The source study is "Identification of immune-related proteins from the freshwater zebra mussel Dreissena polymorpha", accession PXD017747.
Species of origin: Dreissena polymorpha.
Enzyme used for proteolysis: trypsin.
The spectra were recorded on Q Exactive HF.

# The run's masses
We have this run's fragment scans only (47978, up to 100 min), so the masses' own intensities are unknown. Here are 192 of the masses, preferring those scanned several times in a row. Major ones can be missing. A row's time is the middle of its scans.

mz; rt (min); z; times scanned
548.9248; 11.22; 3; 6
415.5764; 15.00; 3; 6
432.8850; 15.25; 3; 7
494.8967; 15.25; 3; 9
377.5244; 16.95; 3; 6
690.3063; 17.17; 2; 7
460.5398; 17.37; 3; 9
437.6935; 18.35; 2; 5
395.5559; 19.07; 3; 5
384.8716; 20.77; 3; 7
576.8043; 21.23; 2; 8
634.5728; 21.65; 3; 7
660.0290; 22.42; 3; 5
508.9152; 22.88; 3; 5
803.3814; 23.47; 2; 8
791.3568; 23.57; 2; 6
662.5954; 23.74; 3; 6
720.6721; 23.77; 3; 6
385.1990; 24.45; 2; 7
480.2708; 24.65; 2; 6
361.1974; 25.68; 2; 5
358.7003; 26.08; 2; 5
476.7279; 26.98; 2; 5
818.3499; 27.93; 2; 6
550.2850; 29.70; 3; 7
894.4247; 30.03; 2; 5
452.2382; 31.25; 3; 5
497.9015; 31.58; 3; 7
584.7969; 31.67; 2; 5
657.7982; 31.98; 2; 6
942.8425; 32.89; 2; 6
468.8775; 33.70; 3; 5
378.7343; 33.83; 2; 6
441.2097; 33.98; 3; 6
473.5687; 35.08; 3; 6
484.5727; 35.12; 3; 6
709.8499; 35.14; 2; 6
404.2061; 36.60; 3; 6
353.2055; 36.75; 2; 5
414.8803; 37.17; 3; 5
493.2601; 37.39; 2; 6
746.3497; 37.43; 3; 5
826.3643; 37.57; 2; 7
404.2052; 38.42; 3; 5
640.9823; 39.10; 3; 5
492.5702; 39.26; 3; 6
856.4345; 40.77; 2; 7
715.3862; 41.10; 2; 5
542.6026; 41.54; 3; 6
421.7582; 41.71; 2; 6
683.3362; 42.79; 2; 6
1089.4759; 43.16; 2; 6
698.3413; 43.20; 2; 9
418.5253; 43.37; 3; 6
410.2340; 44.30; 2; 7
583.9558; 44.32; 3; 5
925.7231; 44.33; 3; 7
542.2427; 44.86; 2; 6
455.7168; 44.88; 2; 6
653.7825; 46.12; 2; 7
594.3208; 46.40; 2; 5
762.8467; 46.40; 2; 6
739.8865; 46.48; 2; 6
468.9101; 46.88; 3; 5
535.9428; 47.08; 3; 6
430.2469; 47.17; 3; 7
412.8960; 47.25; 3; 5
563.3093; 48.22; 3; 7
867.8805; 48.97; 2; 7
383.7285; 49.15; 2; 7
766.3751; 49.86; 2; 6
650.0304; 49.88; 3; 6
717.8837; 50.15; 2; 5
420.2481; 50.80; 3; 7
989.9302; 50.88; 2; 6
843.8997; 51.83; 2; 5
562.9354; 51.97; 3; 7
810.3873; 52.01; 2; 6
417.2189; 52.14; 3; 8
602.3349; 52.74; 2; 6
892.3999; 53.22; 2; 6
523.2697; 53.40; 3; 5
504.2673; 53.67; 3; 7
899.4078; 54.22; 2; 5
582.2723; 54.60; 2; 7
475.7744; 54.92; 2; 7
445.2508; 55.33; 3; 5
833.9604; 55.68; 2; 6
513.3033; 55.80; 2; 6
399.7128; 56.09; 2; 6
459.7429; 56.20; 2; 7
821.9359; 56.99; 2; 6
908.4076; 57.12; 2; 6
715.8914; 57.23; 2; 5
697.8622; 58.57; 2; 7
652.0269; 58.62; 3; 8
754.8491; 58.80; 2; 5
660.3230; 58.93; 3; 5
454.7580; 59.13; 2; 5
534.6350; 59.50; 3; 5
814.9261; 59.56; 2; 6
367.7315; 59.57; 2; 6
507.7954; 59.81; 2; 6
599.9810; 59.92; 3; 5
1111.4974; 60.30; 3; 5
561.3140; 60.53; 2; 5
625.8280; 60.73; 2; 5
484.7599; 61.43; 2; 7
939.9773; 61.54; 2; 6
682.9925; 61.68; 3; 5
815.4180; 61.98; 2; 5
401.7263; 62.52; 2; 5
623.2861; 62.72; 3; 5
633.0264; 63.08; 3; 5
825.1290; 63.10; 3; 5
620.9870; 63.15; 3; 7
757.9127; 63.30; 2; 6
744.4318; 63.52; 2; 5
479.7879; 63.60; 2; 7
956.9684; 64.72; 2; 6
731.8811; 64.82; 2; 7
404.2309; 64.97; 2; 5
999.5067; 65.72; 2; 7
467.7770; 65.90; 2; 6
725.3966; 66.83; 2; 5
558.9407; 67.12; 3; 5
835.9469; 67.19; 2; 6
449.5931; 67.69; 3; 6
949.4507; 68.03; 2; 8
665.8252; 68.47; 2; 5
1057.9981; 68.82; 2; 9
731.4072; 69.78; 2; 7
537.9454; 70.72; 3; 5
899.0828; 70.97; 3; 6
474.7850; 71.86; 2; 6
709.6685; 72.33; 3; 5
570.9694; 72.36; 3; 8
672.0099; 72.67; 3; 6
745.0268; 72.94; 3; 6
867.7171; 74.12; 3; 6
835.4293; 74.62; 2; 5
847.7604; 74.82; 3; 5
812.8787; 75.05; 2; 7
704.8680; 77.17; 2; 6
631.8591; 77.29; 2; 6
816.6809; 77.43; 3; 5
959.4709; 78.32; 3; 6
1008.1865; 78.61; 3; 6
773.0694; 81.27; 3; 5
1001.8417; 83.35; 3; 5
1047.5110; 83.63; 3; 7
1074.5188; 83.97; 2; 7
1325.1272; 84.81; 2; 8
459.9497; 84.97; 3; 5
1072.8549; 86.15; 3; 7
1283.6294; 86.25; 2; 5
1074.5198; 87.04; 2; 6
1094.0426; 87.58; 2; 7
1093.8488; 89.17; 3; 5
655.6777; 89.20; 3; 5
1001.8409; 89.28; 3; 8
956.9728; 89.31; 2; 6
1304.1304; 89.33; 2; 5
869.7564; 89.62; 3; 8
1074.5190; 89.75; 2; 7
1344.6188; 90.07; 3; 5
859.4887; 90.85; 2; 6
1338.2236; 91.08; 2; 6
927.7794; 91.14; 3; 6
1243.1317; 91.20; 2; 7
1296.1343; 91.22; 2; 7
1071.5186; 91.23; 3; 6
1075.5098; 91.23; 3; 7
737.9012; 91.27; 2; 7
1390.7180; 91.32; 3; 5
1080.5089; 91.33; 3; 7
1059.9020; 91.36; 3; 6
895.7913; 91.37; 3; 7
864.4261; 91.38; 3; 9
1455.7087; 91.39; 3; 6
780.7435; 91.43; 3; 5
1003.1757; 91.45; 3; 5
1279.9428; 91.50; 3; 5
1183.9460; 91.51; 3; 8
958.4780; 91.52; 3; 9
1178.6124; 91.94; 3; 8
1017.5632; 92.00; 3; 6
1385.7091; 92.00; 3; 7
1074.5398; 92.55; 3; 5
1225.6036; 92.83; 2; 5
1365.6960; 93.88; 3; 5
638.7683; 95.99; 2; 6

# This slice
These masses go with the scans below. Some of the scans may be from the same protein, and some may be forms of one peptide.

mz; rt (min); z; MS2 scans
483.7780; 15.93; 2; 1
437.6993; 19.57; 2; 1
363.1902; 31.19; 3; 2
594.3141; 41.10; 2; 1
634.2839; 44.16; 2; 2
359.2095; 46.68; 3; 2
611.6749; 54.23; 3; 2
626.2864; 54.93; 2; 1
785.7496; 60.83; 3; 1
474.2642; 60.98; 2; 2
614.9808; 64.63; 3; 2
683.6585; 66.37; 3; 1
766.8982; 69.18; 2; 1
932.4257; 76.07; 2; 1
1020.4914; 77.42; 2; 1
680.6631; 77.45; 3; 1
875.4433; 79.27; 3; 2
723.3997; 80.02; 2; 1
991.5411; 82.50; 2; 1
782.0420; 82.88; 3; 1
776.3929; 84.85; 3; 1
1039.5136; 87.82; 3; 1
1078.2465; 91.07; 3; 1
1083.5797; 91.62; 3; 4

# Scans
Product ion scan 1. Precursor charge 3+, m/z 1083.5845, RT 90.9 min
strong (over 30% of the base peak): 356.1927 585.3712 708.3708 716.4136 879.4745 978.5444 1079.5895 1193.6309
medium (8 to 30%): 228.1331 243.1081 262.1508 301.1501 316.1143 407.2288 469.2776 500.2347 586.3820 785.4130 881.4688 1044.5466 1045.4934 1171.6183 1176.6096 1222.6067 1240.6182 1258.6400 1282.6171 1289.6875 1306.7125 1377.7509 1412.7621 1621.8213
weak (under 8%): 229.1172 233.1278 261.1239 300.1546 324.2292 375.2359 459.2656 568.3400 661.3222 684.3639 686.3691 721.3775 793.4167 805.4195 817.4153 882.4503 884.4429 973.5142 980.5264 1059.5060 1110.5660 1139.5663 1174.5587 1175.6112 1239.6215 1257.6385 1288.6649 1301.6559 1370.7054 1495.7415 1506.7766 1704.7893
Assignments: 1412.7621 is y13; 229.1172 is b2
Interpretation: DLM(+15.99)ATNGVIHVIDDVIIPDEALNILELASK via the M+1 peak
Confidence in the match: 25%
Other candidates: SLNIELM(+15.99)VFKKLDLPDSTALSISILASESP via the M+1 peak, 20%; DLM(+15.99)ATN(+0.98)GVIHVIDDVIIPDEALNILELASK, 5%

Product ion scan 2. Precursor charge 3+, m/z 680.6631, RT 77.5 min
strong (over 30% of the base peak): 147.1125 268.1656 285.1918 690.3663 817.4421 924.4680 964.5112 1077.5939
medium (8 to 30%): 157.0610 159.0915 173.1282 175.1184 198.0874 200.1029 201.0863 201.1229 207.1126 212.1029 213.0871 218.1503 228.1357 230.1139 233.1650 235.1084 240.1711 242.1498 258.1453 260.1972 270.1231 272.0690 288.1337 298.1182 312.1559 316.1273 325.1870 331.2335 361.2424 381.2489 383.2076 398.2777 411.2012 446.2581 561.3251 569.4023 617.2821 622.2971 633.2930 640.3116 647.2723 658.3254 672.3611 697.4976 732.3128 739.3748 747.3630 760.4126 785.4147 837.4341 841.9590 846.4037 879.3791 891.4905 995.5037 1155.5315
Assignments: 924.4680 is y8; 690.3663 is y6; 147.1125 is y1; 837.4341 is y7; 298.1182 is b2-H2O; 561.3251 is y5; 316.1273 is b2; 288.1337 is a2; 361.2424 is y3; 640.3116 is b5-H2O; 995.5037 is y9; 411.2012 is b3-H2O; 1155.5315 is y10; 260.1972 is y2; 739.3748 is b6-H2O; 633.2930 is y11-H2O^2+; 159.0915 is imm W; 672.3611 is y6-H2O; 658.3254 is b5
Interpretation: EWLQTVQC(+57.02)ASFEAETIK
Confidence in the match: 99%

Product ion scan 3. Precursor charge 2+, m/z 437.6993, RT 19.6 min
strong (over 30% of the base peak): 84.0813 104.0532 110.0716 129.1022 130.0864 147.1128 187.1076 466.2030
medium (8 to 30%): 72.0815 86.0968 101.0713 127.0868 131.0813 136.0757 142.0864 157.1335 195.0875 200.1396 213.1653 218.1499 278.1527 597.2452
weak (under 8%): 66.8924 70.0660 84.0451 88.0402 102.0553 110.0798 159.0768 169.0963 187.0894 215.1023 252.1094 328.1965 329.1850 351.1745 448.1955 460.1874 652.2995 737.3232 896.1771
Assignments: 129.1022 is y1-H2O; 110.0716 is imm H; 187.1076 is int. VD-CO; 84.0813 is imm K-NH3; 104.0532 is imm M; 147.1128 is y1; 130.0864 is y1-NH3; 466.2030 is b5; 72.0815 is imm V; 195.0875 is b2; 597.2452 is b6; 278.1527 is y2; 737.3232 is y7; 448.1955 is b5-H2O; 88.0402 is imm D; 215.1023 is int. VD; 252.1094 is b3; 351.1745 is b4
Interpretation: HGGVDMMK
Confidence in the match: 99%

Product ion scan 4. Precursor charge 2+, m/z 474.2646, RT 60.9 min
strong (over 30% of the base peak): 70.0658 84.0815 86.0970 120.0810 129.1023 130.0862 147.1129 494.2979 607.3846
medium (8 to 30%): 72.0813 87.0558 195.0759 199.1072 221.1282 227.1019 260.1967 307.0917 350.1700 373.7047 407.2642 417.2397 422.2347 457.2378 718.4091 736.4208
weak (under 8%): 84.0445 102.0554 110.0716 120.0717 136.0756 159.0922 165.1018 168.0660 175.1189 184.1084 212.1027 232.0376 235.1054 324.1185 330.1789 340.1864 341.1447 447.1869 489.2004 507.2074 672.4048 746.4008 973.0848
Assignments: 70.0658 is imm P; 120.0810 is imm F; 147.1129 is y1; 86.0970 is imm L/I; 129.1023 is y1-H2O; 130.0862 is y1-NH3; 494.2979 is y4; 607.3846 is y5; 84.0815 is imm K-NH3; 195.0759 is b2-NH3; 260.1967 is y2; 736.4208 is y6; 417.2397 is y7^2+; 718.4091 is y6-H2O; 199.1072 is int. PE-CO; 227.1019 is int. PE; 407.2642 is y3; 87.0558 is a1; 184.1084 is a2; 212.1027 is b2; 235.1054 is int. SF; 102.0554 is imm E; 84.0445 is imm E-H2O; 341.1447 is b3; 324.1185 is b3-NH3; 340.1864 is int. PEL
Interpretation: NPELSFLK
Confidence in the match: 99%

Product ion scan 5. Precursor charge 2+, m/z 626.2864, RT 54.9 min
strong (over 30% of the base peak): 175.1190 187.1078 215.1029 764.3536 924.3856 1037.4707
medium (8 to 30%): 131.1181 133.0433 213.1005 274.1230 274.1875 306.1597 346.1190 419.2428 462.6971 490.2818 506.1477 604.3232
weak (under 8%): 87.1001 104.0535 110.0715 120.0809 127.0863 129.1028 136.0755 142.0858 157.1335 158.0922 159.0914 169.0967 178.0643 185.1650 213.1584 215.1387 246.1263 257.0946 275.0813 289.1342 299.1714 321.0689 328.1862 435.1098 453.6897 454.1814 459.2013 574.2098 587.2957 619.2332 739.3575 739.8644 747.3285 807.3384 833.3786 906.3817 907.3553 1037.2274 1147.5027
Assignments: 924.3856 is y7; 187.1078 is a2; 764.3536 is y6; 215.1029 is b2; 1037.4707 is y8; 175.1190 is y1; 604.3232 is y5; 306.1597 is y2; 462.6971 is y7^2+; 506.1477 is int. C(+57.02)C(+57.02)NA; 419.2428 is y3; 133.0433 is imm C(cam); 490.2818 is y4; 346.1190 is int. C(+57.02)NA; 274.1230 is int. IC(+57.02); 328.1862 is b3; 435.1098 is int. C(+57.02)C(+57.02)N; 185.1650 is int. VI-CO; 321.0689 is int. C(+57.02)C(+57.02); 747.3285 is y6-NH3; 246.1263 is int. IC(+57.02)-CO; 907.3553 is y7-NH3; 454.1814 is y7-NH3^2+; 158.0922 is y1-NH3; 459.2013 is int. C(+57.02)NAI; 289.1342 is y2-NH3; 213.1584 is int. VI; 587.2957 is y5-NH3; 275.0813 is int. C(+57.02)N; 299.1714 is int. NAI; 104.0535 is imm M
Interpretation: DVIC(+57.02)C(+57.02)NAIMR
Confidence in the match: 99%

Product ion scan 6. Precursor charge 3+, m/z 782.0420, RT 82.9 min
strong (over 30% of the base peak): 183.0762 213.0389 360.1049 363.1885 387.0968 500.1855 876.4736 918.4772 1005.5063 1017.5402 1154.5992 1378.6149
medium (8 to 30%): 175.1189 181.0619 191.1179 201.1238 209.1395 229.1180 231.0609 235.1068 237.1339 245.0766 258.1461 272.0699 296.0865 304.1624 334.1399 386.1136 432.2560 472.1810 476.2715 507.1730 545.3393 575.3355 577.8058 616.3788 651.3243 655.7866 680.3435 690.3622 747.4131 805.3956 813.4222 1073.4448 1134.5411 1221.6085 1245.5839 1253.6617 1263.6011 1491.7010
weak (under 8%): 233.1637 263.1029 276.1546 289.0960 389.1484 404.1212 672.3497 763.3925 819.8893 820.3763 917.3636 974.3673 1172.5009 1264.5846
Assignments: 387.0968 is b3-NH3; 363.1885 is y3; 918.4772 is y8; 1017.5402 is y9; 1154.5992 is y10; 500.1855 is b4-NH3; 272.0699 is b2-NH3; 577.8058 is y10^2+; 201.1238 is int. IS; 805.3956 is y7; 386.1136 is b3-H2O; 1253.6617 is y11; 209.1395 is int. VH-CO; 237.1339 is int. VH; 690.3622 is y6; 813.4222 is y15^2+; 229.1180 is int. DL; 476.2715 is y4; 575.3355 is y5; 655.7866 is b12-NH3^2+; 258.1461 is y2-H2O; 1073.4448 is b10-H2O; 231.0609 is int. DD; 917.3636 is b8-H2O; 276.1546 is y2; 1172.5009 is b11-H2O; 672.3497 is y6-H2O; 289.0960 is b2; 389.1484 is int. C(+57.02)DL; 974.3673 is b9-H2O; 404.1212 is b3
Interpretation: QC(+57.02)DLMATN(+0.98)GVVHVIDDVISEK
Confidence in the match: 90%

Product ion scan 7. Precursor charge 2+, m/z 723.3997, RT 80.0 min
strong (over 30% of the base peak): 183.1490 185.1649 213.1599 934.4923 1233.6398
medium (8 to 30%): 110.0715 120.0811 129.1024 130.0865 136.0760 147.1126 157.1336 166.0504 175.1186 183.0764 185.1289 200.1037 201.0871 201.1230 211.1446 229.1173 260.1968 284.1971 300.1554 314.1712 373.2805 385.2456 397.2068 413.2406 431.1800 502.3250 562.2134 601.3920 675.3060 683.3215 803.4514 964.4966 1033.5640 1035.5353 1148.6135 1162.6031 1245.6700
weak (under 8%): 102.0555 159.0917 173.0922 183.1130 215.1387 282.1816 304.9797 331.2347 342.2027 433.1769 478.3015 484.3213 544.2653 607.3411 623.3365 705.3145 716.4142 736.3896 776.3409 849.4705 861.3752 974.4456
Assignments: 185.1649 is a2; 213.1599 is b2; 934.4923 is y8; 1233.6398 is y11; 803.4514 is y7; 300.1554 is int. AEV; 201.0871 is int. AE; 1033.5640 is y9; 284.1971 is b3; 129.1024 is y1-H2O; 413.2406 is b4; 1162.6031 is y10; 147.1126 is y1; 183.0764 is int. AE-H2O; 601.3920 is y5; 314.1712 is int. LAE; 185.1289 is int. LA; 260.1968 is y2; 502.3250 is y4; 373.2805 is y3; 157.1336 is int. LA-CO; 130.0865 is y1-NH3; 229.1173 is int. EV; 385.2456 is a4; 201.1230 is int. EV-CO; 431.1800 is int. SDVE; 173.0922 is int. AE-CO; 716.4142 is y6; 433.1769 is int. VMSD; 102.0555 is imm E; 342.2027 is int. VEL
Interpretation: VLAEVMSDVELLK
Confidence in the match: 99%

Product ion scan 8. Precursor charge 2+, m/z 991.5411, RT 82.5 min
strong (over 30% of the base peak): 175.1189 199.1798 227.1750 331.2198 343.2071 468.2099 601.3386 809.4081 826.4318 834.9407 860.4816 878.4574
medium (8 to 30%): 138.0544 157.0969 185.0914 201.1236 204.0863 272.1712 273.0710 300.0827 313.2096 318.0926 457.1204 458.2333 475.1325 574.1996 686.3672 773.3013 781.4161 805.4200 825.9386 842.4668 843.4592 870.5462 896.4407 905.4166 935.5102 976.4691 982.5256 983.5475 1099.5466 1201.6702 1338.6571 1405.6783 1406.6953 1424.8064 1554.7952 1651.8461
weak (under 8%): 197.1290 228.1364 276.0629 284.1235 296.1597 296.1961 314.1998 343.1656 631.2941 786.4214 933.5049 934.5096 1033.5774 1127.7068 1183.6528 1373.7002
Assignments: 331.2198 is y2; 834.9407 is y15^2+; 175.1189 is y1; 826.4318 is y15-NH3^2+; 860.4816 is y7; 601.3386 is y10^2+; 878.4574 is y16^2+; 468.2099 is int. PPTGD; 199.1798 is a2; 227.1750 is b2; 842.4668 is y7-H2O; 825.9386 is y15-H2O^2+; 157.0969 is int. SP-CO; 313.2096 is y2-H2O; 1201.6702 is y10; 1651.8461 is b16; 982.5256 is parent-H2O^2+; 185.0914 is int. SP; 1554.7952 is y14-NH3; 201.1236 is int. LS; 781.4161 is b8; 786.4214 is y14^2+; 631.2941 is y5-NH3; 296.1597 is int. PPT; 296.1961 is b3-H2O; 1183.6528 is y10-H2O
Interpretation: LLSPPTGDLLDVLAMDRR
Confidence in the match: 90%

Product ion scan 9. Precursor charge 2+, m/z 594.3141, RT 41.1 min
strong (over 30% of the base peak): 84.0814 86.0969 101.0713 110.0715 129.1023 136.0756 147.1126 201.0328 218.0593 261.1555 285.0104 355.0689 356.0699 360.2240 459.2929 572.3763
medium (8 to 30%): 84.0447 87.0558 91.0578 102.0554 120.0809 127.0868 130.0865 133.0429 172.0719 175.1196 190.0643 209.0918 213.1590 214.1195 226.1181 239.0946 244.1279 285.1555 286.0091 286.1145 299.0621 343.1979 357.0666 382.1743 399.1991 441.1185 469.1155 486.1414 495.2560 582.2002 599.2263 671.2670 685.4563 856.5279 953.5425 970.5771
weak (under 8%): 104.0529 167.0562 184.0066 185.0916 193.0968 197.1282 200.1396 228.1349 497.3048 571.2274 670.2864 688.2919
Assignments: 261.1555 is y2; 360.2240 is y3; 129.1023 is y1-H2O; 86.0969 is imm L/I; 459.2929 is y4; 218.0593 is b2; 147.1126 is y1; 84.0814 is imm K-NH3; 572.3763 is y5; 190.0643 is a2; 87.0558 is imm N; 244.1279 is y2-NH3; 130.0865 is y1-NH3; 685.4563 is y6; 856.5279 is y8; 399.1991 is int. NGNI; 486.1414 is b5-NH3; 286.1145 is int. NGN; 285.1555 is int. GNI; 172.0719 is int. NG; 599.2263 is b6-NH3; 213.1590 is int. LV; 953.5425 is y9-NH3; 133.0429 is imm C(cam); 343.1979 is y3-NH3; 214.1195 is int. VN; 228.1349 is int. NI; 200.1396 is int. NI-CO
Interpretation: GC(+57.02)NGNILVVNK
Confidence in the match: 99%

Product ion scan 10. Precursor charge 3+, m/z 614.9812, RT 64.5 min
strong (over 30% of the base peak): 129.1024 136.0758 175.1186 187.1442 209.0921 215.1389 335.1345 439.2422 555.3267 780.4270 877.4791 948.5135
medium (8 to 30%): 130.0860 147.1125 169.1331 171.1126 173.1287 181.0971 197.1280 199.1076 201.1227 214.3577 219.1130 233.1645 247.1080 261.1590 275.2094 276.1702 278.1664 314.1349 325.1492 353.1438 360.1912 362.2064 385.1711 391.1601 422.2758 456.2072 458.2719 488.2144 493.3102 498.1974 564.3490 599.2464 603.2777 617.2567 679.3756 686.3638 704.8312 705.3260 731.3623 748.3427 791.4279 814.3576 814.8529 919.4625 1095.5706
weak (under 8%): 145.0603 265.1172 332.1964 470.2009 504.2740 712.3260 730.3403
Assignments: 877.4791 is y8; 187.1442 is int. TL-CO; 209.0921 is b2-H2O; 439.2422 is y8^2+; 136.0758 is imm Y; 129.1024 is y1-H2O; 948.5135 is y9; 780.4270 is y7; 215.1389 is int. TL; 1095.5706 is y10; 353.1438 is b4-H2O; 679.3756 is y6; 564.3490 is y5; 456.2072 is int. PTDAA; 314.1349 is int. PTD; 748.3427 is b7; 603.2777 is int. PTDAAF; 276.1702 is int. FK; 362.2064 is int. TLF; 147.1125 is y1; 422.2758 is y3; 385.1711 is int. APTD; 261.1590 is int. LF; 617.2567 is b6-H2O; 233.1645 is int. LF-CO; 199.1076 is a2; 197.1280 is int. TL-H2O; 493.3102 is y4; 130.0860 is y1-NH3; 247.1080 is int. YT-H2O; 219.1130 is int. FA; 275.2094 is y2; 332.1964 is int. LFA; 145.0603 is int. GS; 265.1172 is int. YT; 730.3403 is b7-H2O
Interpretation: EPGSYTLFAPTDAAFKK
Confidence in the match: 99%

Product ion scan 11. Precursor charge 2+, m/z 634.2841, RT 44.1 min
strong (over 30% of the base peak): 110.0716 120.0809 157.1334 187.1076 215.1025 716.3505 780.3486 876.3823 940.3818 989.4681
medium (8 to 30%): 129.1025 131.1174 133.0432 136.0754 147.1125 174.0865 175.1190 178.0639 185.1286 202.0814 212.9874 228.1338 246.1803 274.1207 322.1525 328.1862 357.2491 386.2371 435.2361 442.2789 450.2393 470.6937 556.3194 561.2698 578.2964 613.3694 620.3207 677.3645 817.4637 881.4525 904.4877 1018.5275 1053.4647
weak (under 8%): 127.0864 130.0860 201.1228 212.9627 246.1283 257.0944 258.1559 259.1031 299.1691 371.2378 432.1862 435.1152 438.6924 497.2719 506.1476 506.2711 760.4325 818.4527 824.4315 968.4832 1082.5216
Against scan 5, this peptide measures about 16.00 Da heavier. Recurring here: scan 5's b2, b3 and y1. Moved by the same mass: scan 5's y2 to 322.1525, y3 to 435.2361, y4 to 506.2711, y5 to 620.3207, y6 to 780.3486.
Assignments: 187.1076 is a2; 876.3823 is y7-CH4SO; 215.1025 is b2; 716.3505 is y6-CH4SO; 940.3818 is y7; 780.3486 is y6; 989.4681 is y8-CH4SO; 175.1190 is y1; 620.3207 is y5; 133.0432 is imm C(cam); 470.6937 is y7^2+; 556.3194 is y5-CH4SO; 322.1525 is y2; 328.1862 is b3; 1053.4647 is y8; 442.2789 is y4-CH4SO; 435.2361 is y3; 506.2711 is y4; 258.1559 is y2-CH4SO; 506.1476 is int. C(+57.02)C(+57.02)NA; 438.6924 is y7-CH4SO^2+; 371.2378 is y3-CH4SO
Interpretation: DVIC(+57.02)C(+57.02)NAIM(+15.99)R
Confidence in the match: 99%
Another precursor seems to contribute: ALNSGFVQGM(+15.99)VK/2 at m/z 633.83, with 147.1125 is y1; 185.1286 is b2; 246.1803 is y2; 299.1691 is b3; 450.2393 is y4; 578.2964 is y5; 677.3645 is y6; 824.4315 is y7; 881.4525 is y8; 968.4832 is y9

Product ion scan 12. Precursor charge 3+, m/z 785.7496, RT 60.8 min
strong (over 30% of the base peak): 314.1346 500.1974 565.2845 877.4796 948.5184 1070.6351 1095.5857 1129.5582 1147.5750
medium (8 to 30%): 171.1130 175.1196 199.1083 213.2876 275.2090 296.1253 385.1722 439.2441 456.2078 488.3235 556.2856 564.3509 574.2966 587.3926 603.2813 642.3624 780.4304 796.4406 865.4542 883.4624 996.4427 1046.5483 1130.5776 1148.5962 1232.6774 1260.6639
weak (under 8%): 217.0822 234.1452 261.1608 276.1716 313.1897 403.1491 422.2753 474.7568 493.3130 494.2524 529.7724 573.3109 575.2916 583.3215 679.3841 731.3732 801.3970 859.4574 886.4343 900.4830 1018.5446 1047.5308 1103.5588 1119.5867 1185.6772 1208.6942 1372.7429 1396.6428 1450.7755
Against scan 10, this peptide measures about 512.31 Da heavier. The peaks in common include that scan's y4, y5, y6, y7, y8, y8^2+, y9 and y10. Shifted by that mass: that scan's b7 to 1260.6639 (b12 here).
Assignments: 877.4796 is y8; 1095.5857 is y10; 314.1346 is int. PTD; 948.5184 is y9; 1147.5750 is b11; 565.2845 is b11-H2O^2+; 1129.5582 is b11-H2O; 199.1083 is int. PT; 171.1130 is int. PT-CO; 439.2441 is y8^2+; 385.1722 is int. APTD; 883.4624 is b9; 456.2078 is int. PTDAA; 1260.6639 is b12; 275.2090 is y2; 642.3624 is b6; 574.2966 is b11^2+; 296.1253 is int. PTD-H2O; 564.3509 is y5; 603.2813 is int. PTDAAF; 796.4406 is b8; 780.4304 is y7; 865.4542 is b9-H2O; 1119.5867 is a11; 493.3130 is y4; 731.3732 is b14-NH3^2+; 261.1608 is int. LF; 422.2753 is y3; 859.4574 is y8-H2O; 474.7568 is y9^2+; 679.3841 is y6; 276.1716 is int. FK; 217.0822 is int. TD
Interpretation: AATLREPGSYTLFAPTDAAFKK
Confidence in the match: 99%

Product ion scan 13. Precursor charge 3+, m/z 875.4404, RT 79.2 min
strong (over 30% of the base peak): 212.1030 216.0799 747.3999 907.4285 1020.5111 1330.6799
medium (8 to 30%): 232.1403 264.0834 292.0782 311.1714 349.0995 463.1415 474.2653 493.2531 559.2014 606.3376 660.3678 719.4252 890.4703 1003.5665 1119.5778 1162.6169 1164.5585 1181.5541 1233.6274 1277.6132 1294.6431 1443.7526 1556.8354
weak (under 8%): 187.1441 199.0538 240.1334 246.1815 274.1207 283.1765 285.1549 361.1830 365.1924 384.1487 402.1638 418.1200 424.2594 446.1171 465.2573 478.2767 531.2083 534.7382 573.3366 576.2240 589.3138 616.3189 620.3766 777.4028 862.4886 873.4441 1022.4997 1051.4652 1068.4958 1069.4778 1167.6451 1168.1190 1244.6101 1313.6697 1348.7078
Assignments: 1330.6799 is y12; 907.4285 is y8; 1020.5111 is y9; 212.1030 is int. PN; 747.3999 is y7; 264.0834 is a2; 311.1714 is int. PNV; 232.1403 is y2; 1443.7526 is y13; 1294.6431 is b11; 292.0782 is b2; 474.2653 is y4; 1181.5541 is b10; 660.3678 is y6; 463.1415 is b4; 349.0995 is b3; 1119.5778 is y10; 493.2531 is int. LQNH; 1233.6274 is y11; 1556.8354 is y14; 1277.6132 is b11-NH3; 559.2014 is b5-NH3; 576.2240 is b5; 534.7382 is b9^2+; 365.1924 is y7-H2O^2+; 446.1171 is b4-NH3; 361.1830 is y3; 573.3366 is y5; 285.1549 is int. GNI; 478.2767 is int. NHLL; 274.1207 is int. IC(+57.02)
Interpretation: C(+57.02)MGNILQNHLLPNVIC(+57.02)SSVIEGR
Confidence in the match: 99%

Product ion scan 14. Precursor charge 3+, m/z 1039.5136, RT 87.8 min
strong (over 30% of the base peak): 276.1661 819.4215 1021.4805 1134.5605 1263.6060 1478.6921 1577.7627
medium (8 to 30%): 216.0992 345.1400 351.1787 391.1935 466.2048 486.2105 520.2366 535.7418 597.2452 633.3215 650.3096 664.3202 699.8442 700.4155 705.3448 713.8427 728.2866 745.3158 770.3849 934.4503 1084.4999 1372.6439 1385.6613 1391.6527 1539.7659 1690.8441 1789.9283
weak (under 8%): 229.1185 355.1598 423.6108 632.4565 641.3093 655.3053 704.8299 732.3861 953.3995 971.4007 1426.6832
Against scan 3, this peptide measures about 2242.13 Da heavier. The peaks in common include that scan's b4, b5 and b6.
Assignments: 276.1661 is y2; 1021.4805 is y9; 1478.6921 is y13; 1134.5605 is y10; 819.4215 is y7; 1577.7627 is y14; 1263.6060 is y11; 934.4503 is y8; 713.8427 is b14^2+; 728.2866 is b7; 770.3849 is b15^2+; 466.2048 is b5; 1391.6527 is y12; 1084.4999 is b10; 664.3202 is b13^2+; 1690.8441 is y15; 597.2452 is b6; 1539.7659 is b15; 351.1787 is b4; 520.2366 is y4; 391.1935 is y3; 486.2105 is b9^2+; 633.3215 is y5; 345.1400 is int. SQE; 216.0992 is int. SQ; 1789.9283 is y16; 1426.6832 is b14; 704.8299 is b14-H2O^2+; 732.3861 is y6; 953.3995 is b9-H2O; 971.4007 is b9; 655.3053 is b13-H2O^2+; 229.1185 is int. DI
Interpretation: HGGVDMMKDIGSVVIVSQEISDSVIEDTR
Confidence in the match: 99%

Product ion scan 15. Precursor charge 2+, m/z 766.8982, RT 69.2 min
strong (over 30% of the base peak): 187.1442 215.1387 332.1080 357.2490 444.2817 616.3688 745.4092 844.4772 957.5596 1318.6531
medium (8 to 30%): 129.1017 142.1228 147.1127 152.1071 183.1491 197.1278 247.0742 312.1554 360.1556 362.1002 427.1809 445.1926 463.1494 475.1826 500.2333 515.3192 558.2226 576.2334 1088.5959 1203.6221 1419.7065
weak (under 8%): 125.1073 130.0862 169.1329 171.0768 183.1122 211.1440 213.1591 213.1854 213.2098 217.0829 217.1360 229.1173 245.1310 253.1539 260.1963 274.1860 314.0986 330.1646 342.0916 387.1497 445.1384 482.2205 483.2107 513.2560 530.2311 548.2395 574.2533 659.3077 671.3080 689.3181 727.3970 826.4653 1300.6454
Assignments: 844.4772 is y8; 357.2490 is y3; 957.5596 is y9; 187.1442 is a2; 745.4092 is y7; 332.1080 is int. TDD; 444.2817 is y4; 1318.6531 is y12; 616.3688 is y6; 215.1387 is b2; 445.1926 is b4; 576.2334 is b5; 362.1002 is int. DDM; 1088.5959 is y10; 463.1494 is int. TDDM; 515.3192 is y5; 1203.6221 is y11; 147.1127 is y1; 129.1017 is y1-H2O; 1419.7065 is y13; 475.1826 is int. DDMI; 197.1278 is b2-H2O; 312.1554 is b3-H2O; 247.0742 is int. DM; 360.1556 is int. DMI; 183.1491 is int. PL-CO; 558.2226 is b5-H2O; 427.1809 is b4-H2O; 211.1440 is int. PL; 260.1963 is y2; 548.2395 is a5; 727.3970 is y7-H2O; 245.1310 is int. MI; 330.1646 is b3; 671.3080 is b6-H2O; 130.0862 is y1-NH3; 217.1360 is int. MI-CO; 217.0829 is int. TD; 229.1173 is int. VE; 1300.6454 is y12-H2O; 314.0986 is int. TDD-H2O; 826.4653 is y8-H2O; 689.3181 is b6; 213.1591 is int. IV
Interpretation: LTDDMIVETASPLK
Confidence in the match: 99%

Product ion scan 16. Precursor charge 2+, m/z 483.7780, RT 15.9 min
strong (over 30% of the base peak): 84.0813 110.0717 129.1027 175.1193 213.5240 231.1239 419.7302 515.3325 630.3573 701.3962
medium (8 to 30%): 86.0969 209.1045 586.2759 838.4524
Assignments: 110.0717 is imm H; 701.3962 is y6; 84.0813 is imm K-NH3; 419.7302 is y7^2+; 515.3325 is y4; 175.1193 is y1; 630.3573 is y5; 838.4524 is y7; 86.0969 is imm L/I; 209.1045 is int. HA
Interpretation: KHADLLNR
Confidence in the match: 98%

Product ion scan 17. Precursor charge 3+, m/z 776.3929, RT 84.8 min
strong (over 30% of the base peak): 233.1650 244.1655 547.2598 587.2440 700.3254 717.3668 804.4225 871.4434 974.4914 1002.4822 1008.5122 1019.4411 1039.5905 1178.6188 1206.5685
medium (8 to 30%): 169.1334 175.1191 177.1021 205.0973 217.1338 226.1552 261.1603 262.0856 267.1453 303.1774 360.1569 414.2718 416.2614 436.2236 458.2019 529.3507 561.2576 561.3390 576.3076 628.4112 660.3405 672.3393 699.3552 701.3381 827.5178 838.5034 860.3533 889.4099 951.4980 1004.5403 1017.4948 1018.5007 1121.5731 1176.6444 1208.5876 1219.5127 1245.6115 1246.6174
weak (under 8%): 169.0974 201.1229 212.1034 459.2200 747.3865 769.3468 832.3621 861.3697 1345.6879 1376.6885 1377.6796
Assignments: 244.1655 is y2; 871.4434 is b8; 1008.5122 is y10; 1206.5685 is b11; 1002.4822 is b9; 804.4225 is y8; 974.4914 is a9; 547.2598 is b4; 1178.6188 is y12; 717.3668 is b6; 660.3405 is b5; 951.4980 is y9; 177.1021 is int. FG-CO; 561.3390 is y5; 414.2718 is y4; 436.2236 is b8^2+; 205.0973 is int. FG; 226.1552 is y2-H2O; 699.3552 is b6-H2O; 1376.6885 is b13; 212.1034 is int. GPG
Interpretation: NRFEIGPGMFGLGFGGEFGLPK
Confidence in the match: 99%

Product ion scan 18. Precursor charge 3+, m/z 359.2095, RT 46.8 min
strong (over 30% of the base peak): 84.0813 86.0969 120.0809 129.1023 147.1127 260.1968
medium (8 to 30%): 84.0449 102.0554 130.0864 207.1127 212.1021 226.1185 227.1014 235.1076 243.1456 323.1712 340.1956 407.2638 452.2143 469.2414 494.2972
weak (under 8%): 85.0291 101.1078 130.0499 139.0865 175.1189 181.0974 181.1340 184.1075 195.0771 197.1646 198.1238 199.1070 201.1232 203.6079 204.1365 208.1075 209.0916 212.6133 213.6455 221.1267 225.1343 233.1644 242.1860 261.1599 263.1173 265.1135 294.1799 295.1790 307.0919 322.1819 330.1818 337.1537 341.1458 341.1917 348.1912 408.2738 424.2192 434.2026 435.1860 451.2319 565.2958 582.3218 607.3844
Relative to scan 4, this peptide measures about 128.09 Da heavier. The peaks in common include that scan's y1, y2, y3, y4 and y5. Moved by the same mass: that scan's b2 to 340.1956 (b3 here), b3 to 469.2414 (b4 here).
Assignments: 86.0969 is imm L/I; 129.1023 is y1-H2O; 84.0813 is imm K-NH3; 147.1127 is y1; 120.0809 is imm F; 260.1968 is y2; 207.1127 is int. SF-CO; 494.2972 is y4; 102.0554 is imm E; 469.2414 is b4; 235.1076 is int. SF; 130.0864 is y1-NH3; 84.0449 is imm E-H2O; 226.1185 is b2-NH3; 323.1712 is b3-NH3; 243.1456 is b2; 340.1956 is b3; 407.2638 is y3; 227.1014 is int. PE; 452.2143 is b4-NH3; 212.1021 is int. NP; 199.1070 is int. PE-CO; 233.1644 is int. FL-CO; 607.3844 is y5; 341.1458 is int. NPE; 330.1818 is int. LSF-H2O; 209.0916 is int. PE-H2O; 242.1860 is y2-H2O; 101.1078 is a1; 348.1912 is int. LSF; 204.1365 is y3^2+; 225.1343 is b2-H2O; 451.2319 is b4-H2O; 201.1232 is int. LS; 565.2958 is b5-NH3; 582.3218 is b5; 184.1075 is int. NP-CO; 261.1599 is int. FL
Interpretation: KNPELSFLK
Confidence in the match: 99%

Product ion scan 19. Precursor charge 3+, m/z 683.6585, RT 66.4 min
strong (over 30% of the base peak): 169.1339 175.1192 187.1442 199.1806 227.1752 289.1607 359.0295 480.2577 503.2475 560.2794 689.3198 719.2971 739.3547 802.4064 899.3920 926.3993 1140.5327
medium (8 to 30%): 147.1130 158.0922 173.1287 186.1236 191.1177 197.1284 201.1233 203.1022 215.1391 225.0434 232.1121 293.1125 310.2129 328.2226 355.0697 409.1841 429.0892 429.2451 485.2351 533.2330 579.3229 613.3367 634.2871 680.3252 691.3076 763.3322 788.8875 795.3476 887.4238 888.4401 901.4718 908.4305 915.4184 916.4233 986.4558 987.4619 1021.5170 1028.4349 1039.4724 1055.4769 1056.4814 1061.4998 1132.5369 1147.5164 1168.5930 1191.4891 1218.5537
Assignments: 480.2577 is y4; 175.1192 is y1; 739.3547 is y6; 899.3920 is y7; 987.4619 is y16-H2O^2+; 579.3229 is y5; 1028.4349 is y8; 1191.4891 is y9; 158.0922 is y1-NH3; 186.1236 is b2; 613.3367 is b6-NH3
Interpretation: GKMVLTEVYEC(+57.02)C(+57.02)VGFTR
Confidence in the match: 99%

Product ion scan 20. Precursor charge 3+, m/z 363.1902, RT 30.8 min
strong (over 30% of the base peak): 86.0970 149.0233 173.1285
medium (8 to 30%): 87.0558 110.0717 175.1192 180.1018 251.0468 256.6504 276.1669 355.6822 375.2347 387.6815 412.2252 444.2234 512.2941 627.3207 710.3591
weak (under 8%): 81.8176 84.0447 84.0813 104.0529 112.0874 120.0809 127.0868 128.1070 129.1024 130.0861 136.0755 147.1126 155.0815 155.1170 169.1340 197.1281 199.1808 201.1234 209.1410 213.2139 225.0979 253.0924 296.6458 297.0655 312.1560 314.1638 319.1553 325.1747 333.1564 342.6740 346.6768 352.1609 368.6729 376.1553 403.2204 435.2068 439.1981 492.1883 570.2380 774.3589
Assignments: 173.1285 is a2; 86.0970 is imm L/I; 512.2941 is y4; 627.3207 is y5; 412.2252 is y7-CH4SO^2+; 375.2347 is y3; 175.1192 is y1; 387.6815 is y6^2+; 256.6504 is y4^2+; 710.3591 is y6-CH4SO; 355.6822 is y6-CH4SO^2+; 276.1669 is y2; 444.2234 is y7^2+; 110.0717 is imm H; 314.1638 is y5^2+; 201.1234 is b2; 253.0924 is int. DH; 352.1609 is int. DHV; 112.0874 is imm R-NH3; 225.0979 is int. DH-CO; 104.0529 is imm M; 774.3589 is y6; 376.1553 is int. LM(+15.99)D
Interpretation: SLLM(+15.99)DHVTR
Confidence in the match: 99%

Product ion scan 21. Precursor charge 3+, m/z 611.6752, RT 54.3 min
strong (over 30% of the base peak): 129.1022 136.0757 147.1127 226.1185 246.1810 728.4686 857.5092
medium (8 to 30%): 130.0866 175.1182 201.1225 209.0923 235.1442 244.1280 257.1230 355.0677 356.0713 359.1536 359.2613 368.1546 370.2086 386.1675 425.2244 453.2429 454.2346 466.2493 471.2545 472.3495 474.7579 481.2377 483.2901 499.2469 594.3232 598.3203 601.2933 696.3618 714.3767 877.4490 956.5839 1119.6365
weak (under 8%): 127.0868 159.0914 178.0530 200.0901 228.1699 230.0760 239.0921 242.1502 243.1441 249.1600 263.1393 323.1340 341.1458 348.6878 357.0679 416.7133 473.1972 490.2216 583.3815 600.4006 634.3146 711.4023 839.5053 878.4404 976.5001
Assignments: 129.1022 is y1-H2O; 136.0757 is imm Y; 728.4686 is y7; 857.5092 is y8; 147.1127 is y1; 226.1185 is b2-H2O; 246.1810 is y2; 130.0866 is y1-NH3; 257.1230 is int. GAQ; 235.1442 is int. YV-CO; 956.5839 is y9; 359.2613 is y3; 370.2086 is int. GAQI; 601.2933 is b5; 472.3495 is y4; 471.2545 is int. DNKL; 714.3767 is b6; 696.3618 is b6-H2O; 1119.6365 is y10; 244.1280 is b2; 386.1675 is int. EGAQ; 359.1536 is b3; 877.4490 is b7; 263.1393 is int. YV; 341.1458 is b3-H2O; 976.5001 is b8; 839.5053 is y8-H2O; 230.0760 is int. DN; 473.1972 is b4; 348.6878 is b6-H2O^2+; 228.1699 is y2-H2O; 600.4006 is y5; 242.1502 is int. QI; 243.1441 is int. NK; 583.3815 is y5-NH3
Interpretation: DKDNKLYVEGAQIIVK
Confidence in the match: 99%

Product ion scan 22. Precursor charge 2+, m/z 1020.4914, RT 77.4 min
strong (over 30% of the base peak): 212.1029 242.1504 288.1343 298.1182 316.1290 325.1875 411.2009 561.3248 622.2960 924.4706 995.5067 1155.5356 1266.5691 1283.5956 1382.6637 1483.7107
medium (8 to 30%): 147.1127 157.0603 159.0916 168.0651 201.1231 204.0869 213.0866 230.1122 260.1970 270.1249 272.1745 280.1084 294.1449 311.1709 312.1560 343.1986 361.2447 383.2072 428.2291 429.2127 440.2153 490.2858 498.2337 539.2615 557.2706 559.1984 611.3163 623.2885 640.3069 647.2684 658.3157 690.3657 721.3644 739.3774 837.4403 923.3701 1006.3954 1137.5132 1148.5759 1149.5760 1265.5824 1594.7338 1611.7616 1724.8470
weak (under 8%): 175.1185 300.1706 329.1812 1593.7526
Same neutral mass as scan 2, at another charge and at about the same time. Recurring here: that scan's y2, y3, y5, y6, y7, y8, y9 and y10.
Assignments: 316.1290 is b2; 1283.5956 is y11; 1155.5356 is y10; 1483.7107 is y13; 1266.5691 is y11-NH3; 298.1182 is b2-H2O; 1382.6637 is y12; 288.1343 is a2; 924.4706 is y8; 995.5067 is y9; 561.3248 is y5; 242.1504 is int. LQ; 411.2009 is b3-H2O; 325.1875 is int. LQT-H2O; 212.1029 is int. QT-H2O; 361.2447 is y3; 640.3069 is b5-H2O; 159.0916 is imm W; 690.3657 is y6; 837.4403 is y7; 1594.7338 is y14-NH3; 1611.7616 is y14; 1265.5824 is y11-H2O; 490.2858 is y4; 429.2127 is b3; 230.1122 is int. QT; 147.1127 is y1; 343.1986 is int. LQT; 428.2291 is int. WLQ; 260.1970 is y2; 311.1709 is int. QTV-H2O; 739.3774 is b6-H2O; 1724.8470 is y15; 658.3157 is b5; 1137.5132 is y10-H2O; 272.1745 is int. WL-CO; 557.2706 is b4; 539.2615 is b4-H2O; 201.1231 is int. TV; 329.1812 is int. QTV; 1593.7526 is y14-H2O; 300.1706 is int. WL
Interpretation: EWLQTVQC(+57.02)ASFEAETIK
Confidence in the match: 99%

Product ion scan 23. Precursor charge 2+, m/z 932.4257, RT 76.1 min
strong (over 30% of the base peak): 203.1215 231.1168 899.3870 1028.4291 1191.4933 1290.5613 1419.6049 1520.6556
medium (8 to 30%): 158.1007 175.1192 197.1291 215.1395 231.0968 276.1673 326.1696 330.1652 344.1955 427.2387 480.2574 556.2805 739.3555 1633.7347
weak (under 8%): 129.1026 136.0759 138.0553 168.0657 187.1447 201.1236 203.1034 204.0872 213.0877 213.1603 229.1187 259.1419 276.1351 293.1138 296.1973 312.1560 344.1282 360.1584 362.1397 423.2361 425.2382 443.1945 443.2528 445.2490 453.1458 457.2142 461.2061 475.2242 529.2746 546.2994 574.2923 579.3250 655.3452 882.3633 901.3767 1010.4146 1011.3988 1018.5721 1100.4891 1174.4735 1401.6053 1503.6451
Compared with scan 19, the neutral mass is about 185.12 Da lighter. Recurring here: that scan's y1, y4, y5, y6, y7, y8 and y9.
Assignments: 1191.4933 is y9; 203.1215 is a2; 231.1168 is b2; 1290.5613 is y10; 1028.4291 is y8; 899.3870 is y7; 1520.6556 is y12; 1419.6049 is y11; 480.2574 is y4; 1633.7347 is y13; 175.1192 is y1; 215.1395 is int. LT; 197.1291 is int. LT-H2O; 739.3555 is y6; 330.1652 is int. TEV; 427.2387 is b4-H2O; 231.0968 is int. TE; 276.1673 is y2; 556.2805 is b5-H2O; 579.3250 is y5; 423.2361 is y3; 443.2528 is int. VLTE; 136.0759 is imm Y; 574.2923 is b5; 445.2490 is b4; 187.1447 is int. LT-CO; 213.1603 is int. VL; 1401.6053 is y11-H2O; 229.1187 is int. EV; 213.0877 is int. TE-H2O; 1174.4735 is y9-NH3; 1010.4146 is y8-H2O; 259.1419 is y2-NH3; 882.3633 is y7-NH3; 201.1236 is int. EV-CO; 293.1138 is int. YE; 203.1034 is int. TE-CO; 546.2994 is a5; 1011.3988 is y8-NH3; 453.1458 is int. YEC(+57.02); 312.1560 is int. TEV-H2O; 655.3452 is b6-H2O
Interpretation: MVLTEVYEC(+57.02)C(+57.02)VGFTR
Confidence in the match: 99%

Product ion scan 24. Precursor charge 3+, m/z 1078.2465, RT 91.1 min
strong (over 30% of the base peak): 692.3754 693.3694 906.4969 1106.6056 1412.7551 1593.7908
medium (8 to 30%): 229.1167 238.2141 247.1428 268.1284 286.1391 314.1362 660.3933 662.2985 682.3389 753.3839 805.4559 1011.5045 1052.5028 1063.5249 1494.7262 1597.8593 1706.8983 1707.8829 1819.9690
Assignments: 1412.7551 is y13; 1593.7908 is b15; 1052.5028 is b10; 1706.8983 is b16; 1494.7262 is b14; 229.1167 is b2; 660.3933 is y6; 1819.9690 is b17
Interpretation: DLMATNGVIHVIDDVIIPDEALNILELASK via the M+1 peak
Confidence in the match: 60%

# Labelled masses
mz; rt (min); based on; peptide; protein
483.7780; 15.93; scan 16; KHADLLNR; FAS1 domain-containing protein (A0A9D3YET0)
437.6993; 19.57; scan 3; HGGVDMMK; FAS1 domain-containing protein (A0A9D3YET0)
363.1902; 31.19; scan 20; SLLM(+15.99)DHVTR; FAS1 domain-containing protein (A0A9D3YET0)
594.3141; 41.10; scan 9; GC(+57.02)NGNILVVNK; FAS1 domain-containing protein (A0A9D3YET0)
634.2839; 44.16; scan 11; DVIC(+57.02)C(+57.02)NAIM(+15.99)R; FAS1 domain-containing protein (A0A9D3YET0)
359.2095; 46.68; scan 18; KNPELSFLK; FAS1 domain-containing protein (A0A9D3YET0)
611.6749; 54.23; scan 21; DKDNKLYVEGAQIIVK; FAS1 domain-containing protein (A0A9D3YET0)
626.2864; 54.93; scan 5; DVIC(+57.02)C(+57.02)NAIMR; FAS1 domain-containing protein (A0A9D3YET0)
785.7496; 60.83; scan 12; AATLREPGSYTLFAPTDAAFKK; FAS1 domain-containing protein (A0A9D3YET0)
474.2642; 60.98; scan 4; NPELSFLK; FAS1 domain-containing protein (A0A9D3YET0)
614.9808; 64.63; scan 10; EPGSYTLFAPTDAAFKK; FAS1 domain-containing protein (A0A9D3YET0)
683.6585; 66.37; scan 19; GKMVLTEVYEC(+57.02)C(+57.02)VGFTR; FAS1 domain-containing protein (A0A9D3YET0)
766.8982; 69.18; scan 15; LTDDMIVETASPLK; FAS1 domain-containing protein (A0A9D3YET0)
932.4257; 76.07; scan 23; MVLTEVYEC(+57.02)C(+57.02)VGFTR; FAS1 domain-containing protein (A0A9D3YET0)
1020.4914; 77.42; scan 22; EWLQTVQC(+57.02)ASFEAETIK; FAS1 domain-containing protein (A0A9D3YET0)
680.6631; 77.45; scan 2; EWLQTVQC(+57.02)ASFEAETIK; FAS1 domain-containing protein (A0A9D3YET0)
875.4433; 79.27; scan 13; C(+57.02)MGNILQNHLLPNVIC(+57.02)SSVIEGR; FAS1 domain-containing protein (A0A9D3YET0)
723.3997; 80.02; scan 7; VLAEVMSDVELLK; FAS1 domain-containing protein (A0A9D3YET0)
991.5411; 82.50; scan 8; LLSPPTGDLLDVLAMDRR; FAS1 domain-containing protein (A0A9D3YET0)
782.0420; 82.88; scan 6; QC(+57.02)DLMATN(+0.98)GVVHVIDDVISEK; FAS1 domain-containing protein (A0A9D3YET0)
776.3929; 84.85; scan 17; NRFEIGPGMFGLGFGGEFGLPK; FAS1 domain-containing protein (A0A9D3YET0)
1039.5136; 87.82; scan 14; HGGVDMMKDIGSVVIVSQEISDSVIEDTR; FAS1 domain-containing protein (A0A9D3YET0)
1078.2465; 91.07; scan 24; DLMATNGVIHVIDDVIIPDEALNILELASK via the M+1 peak (uncertain); FAS1 domain-containing protein (A0A9D3YET0), if the peptide is right
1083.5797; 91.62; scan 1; DLM(+15.99)ATNGVIHVIDDVIIPDEALNILELASK via the M+1 peak (only a guess); FAS1 domain-containing protein (A0A9D3YET0), if the peptide is right

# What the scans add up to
- Scans 2, 3, 4, 5, 6, 7, 8, 9, 10, 11, 12, 13, 14, 15, 16, 17, 18, 19, 20, 21, 22 and 23: 20 peptides of FAS1 domain-containing protein (DPMN_084567, A0A9D3YET0). These scans cover residues 84-105, 172-188, 258-286, 303-316, 370-378, 387-415, 422-444, 460-475, 547-559, 603-648, 701-719 and 755-775 of its 794 residues. Scans 1 and 24 may belong here too.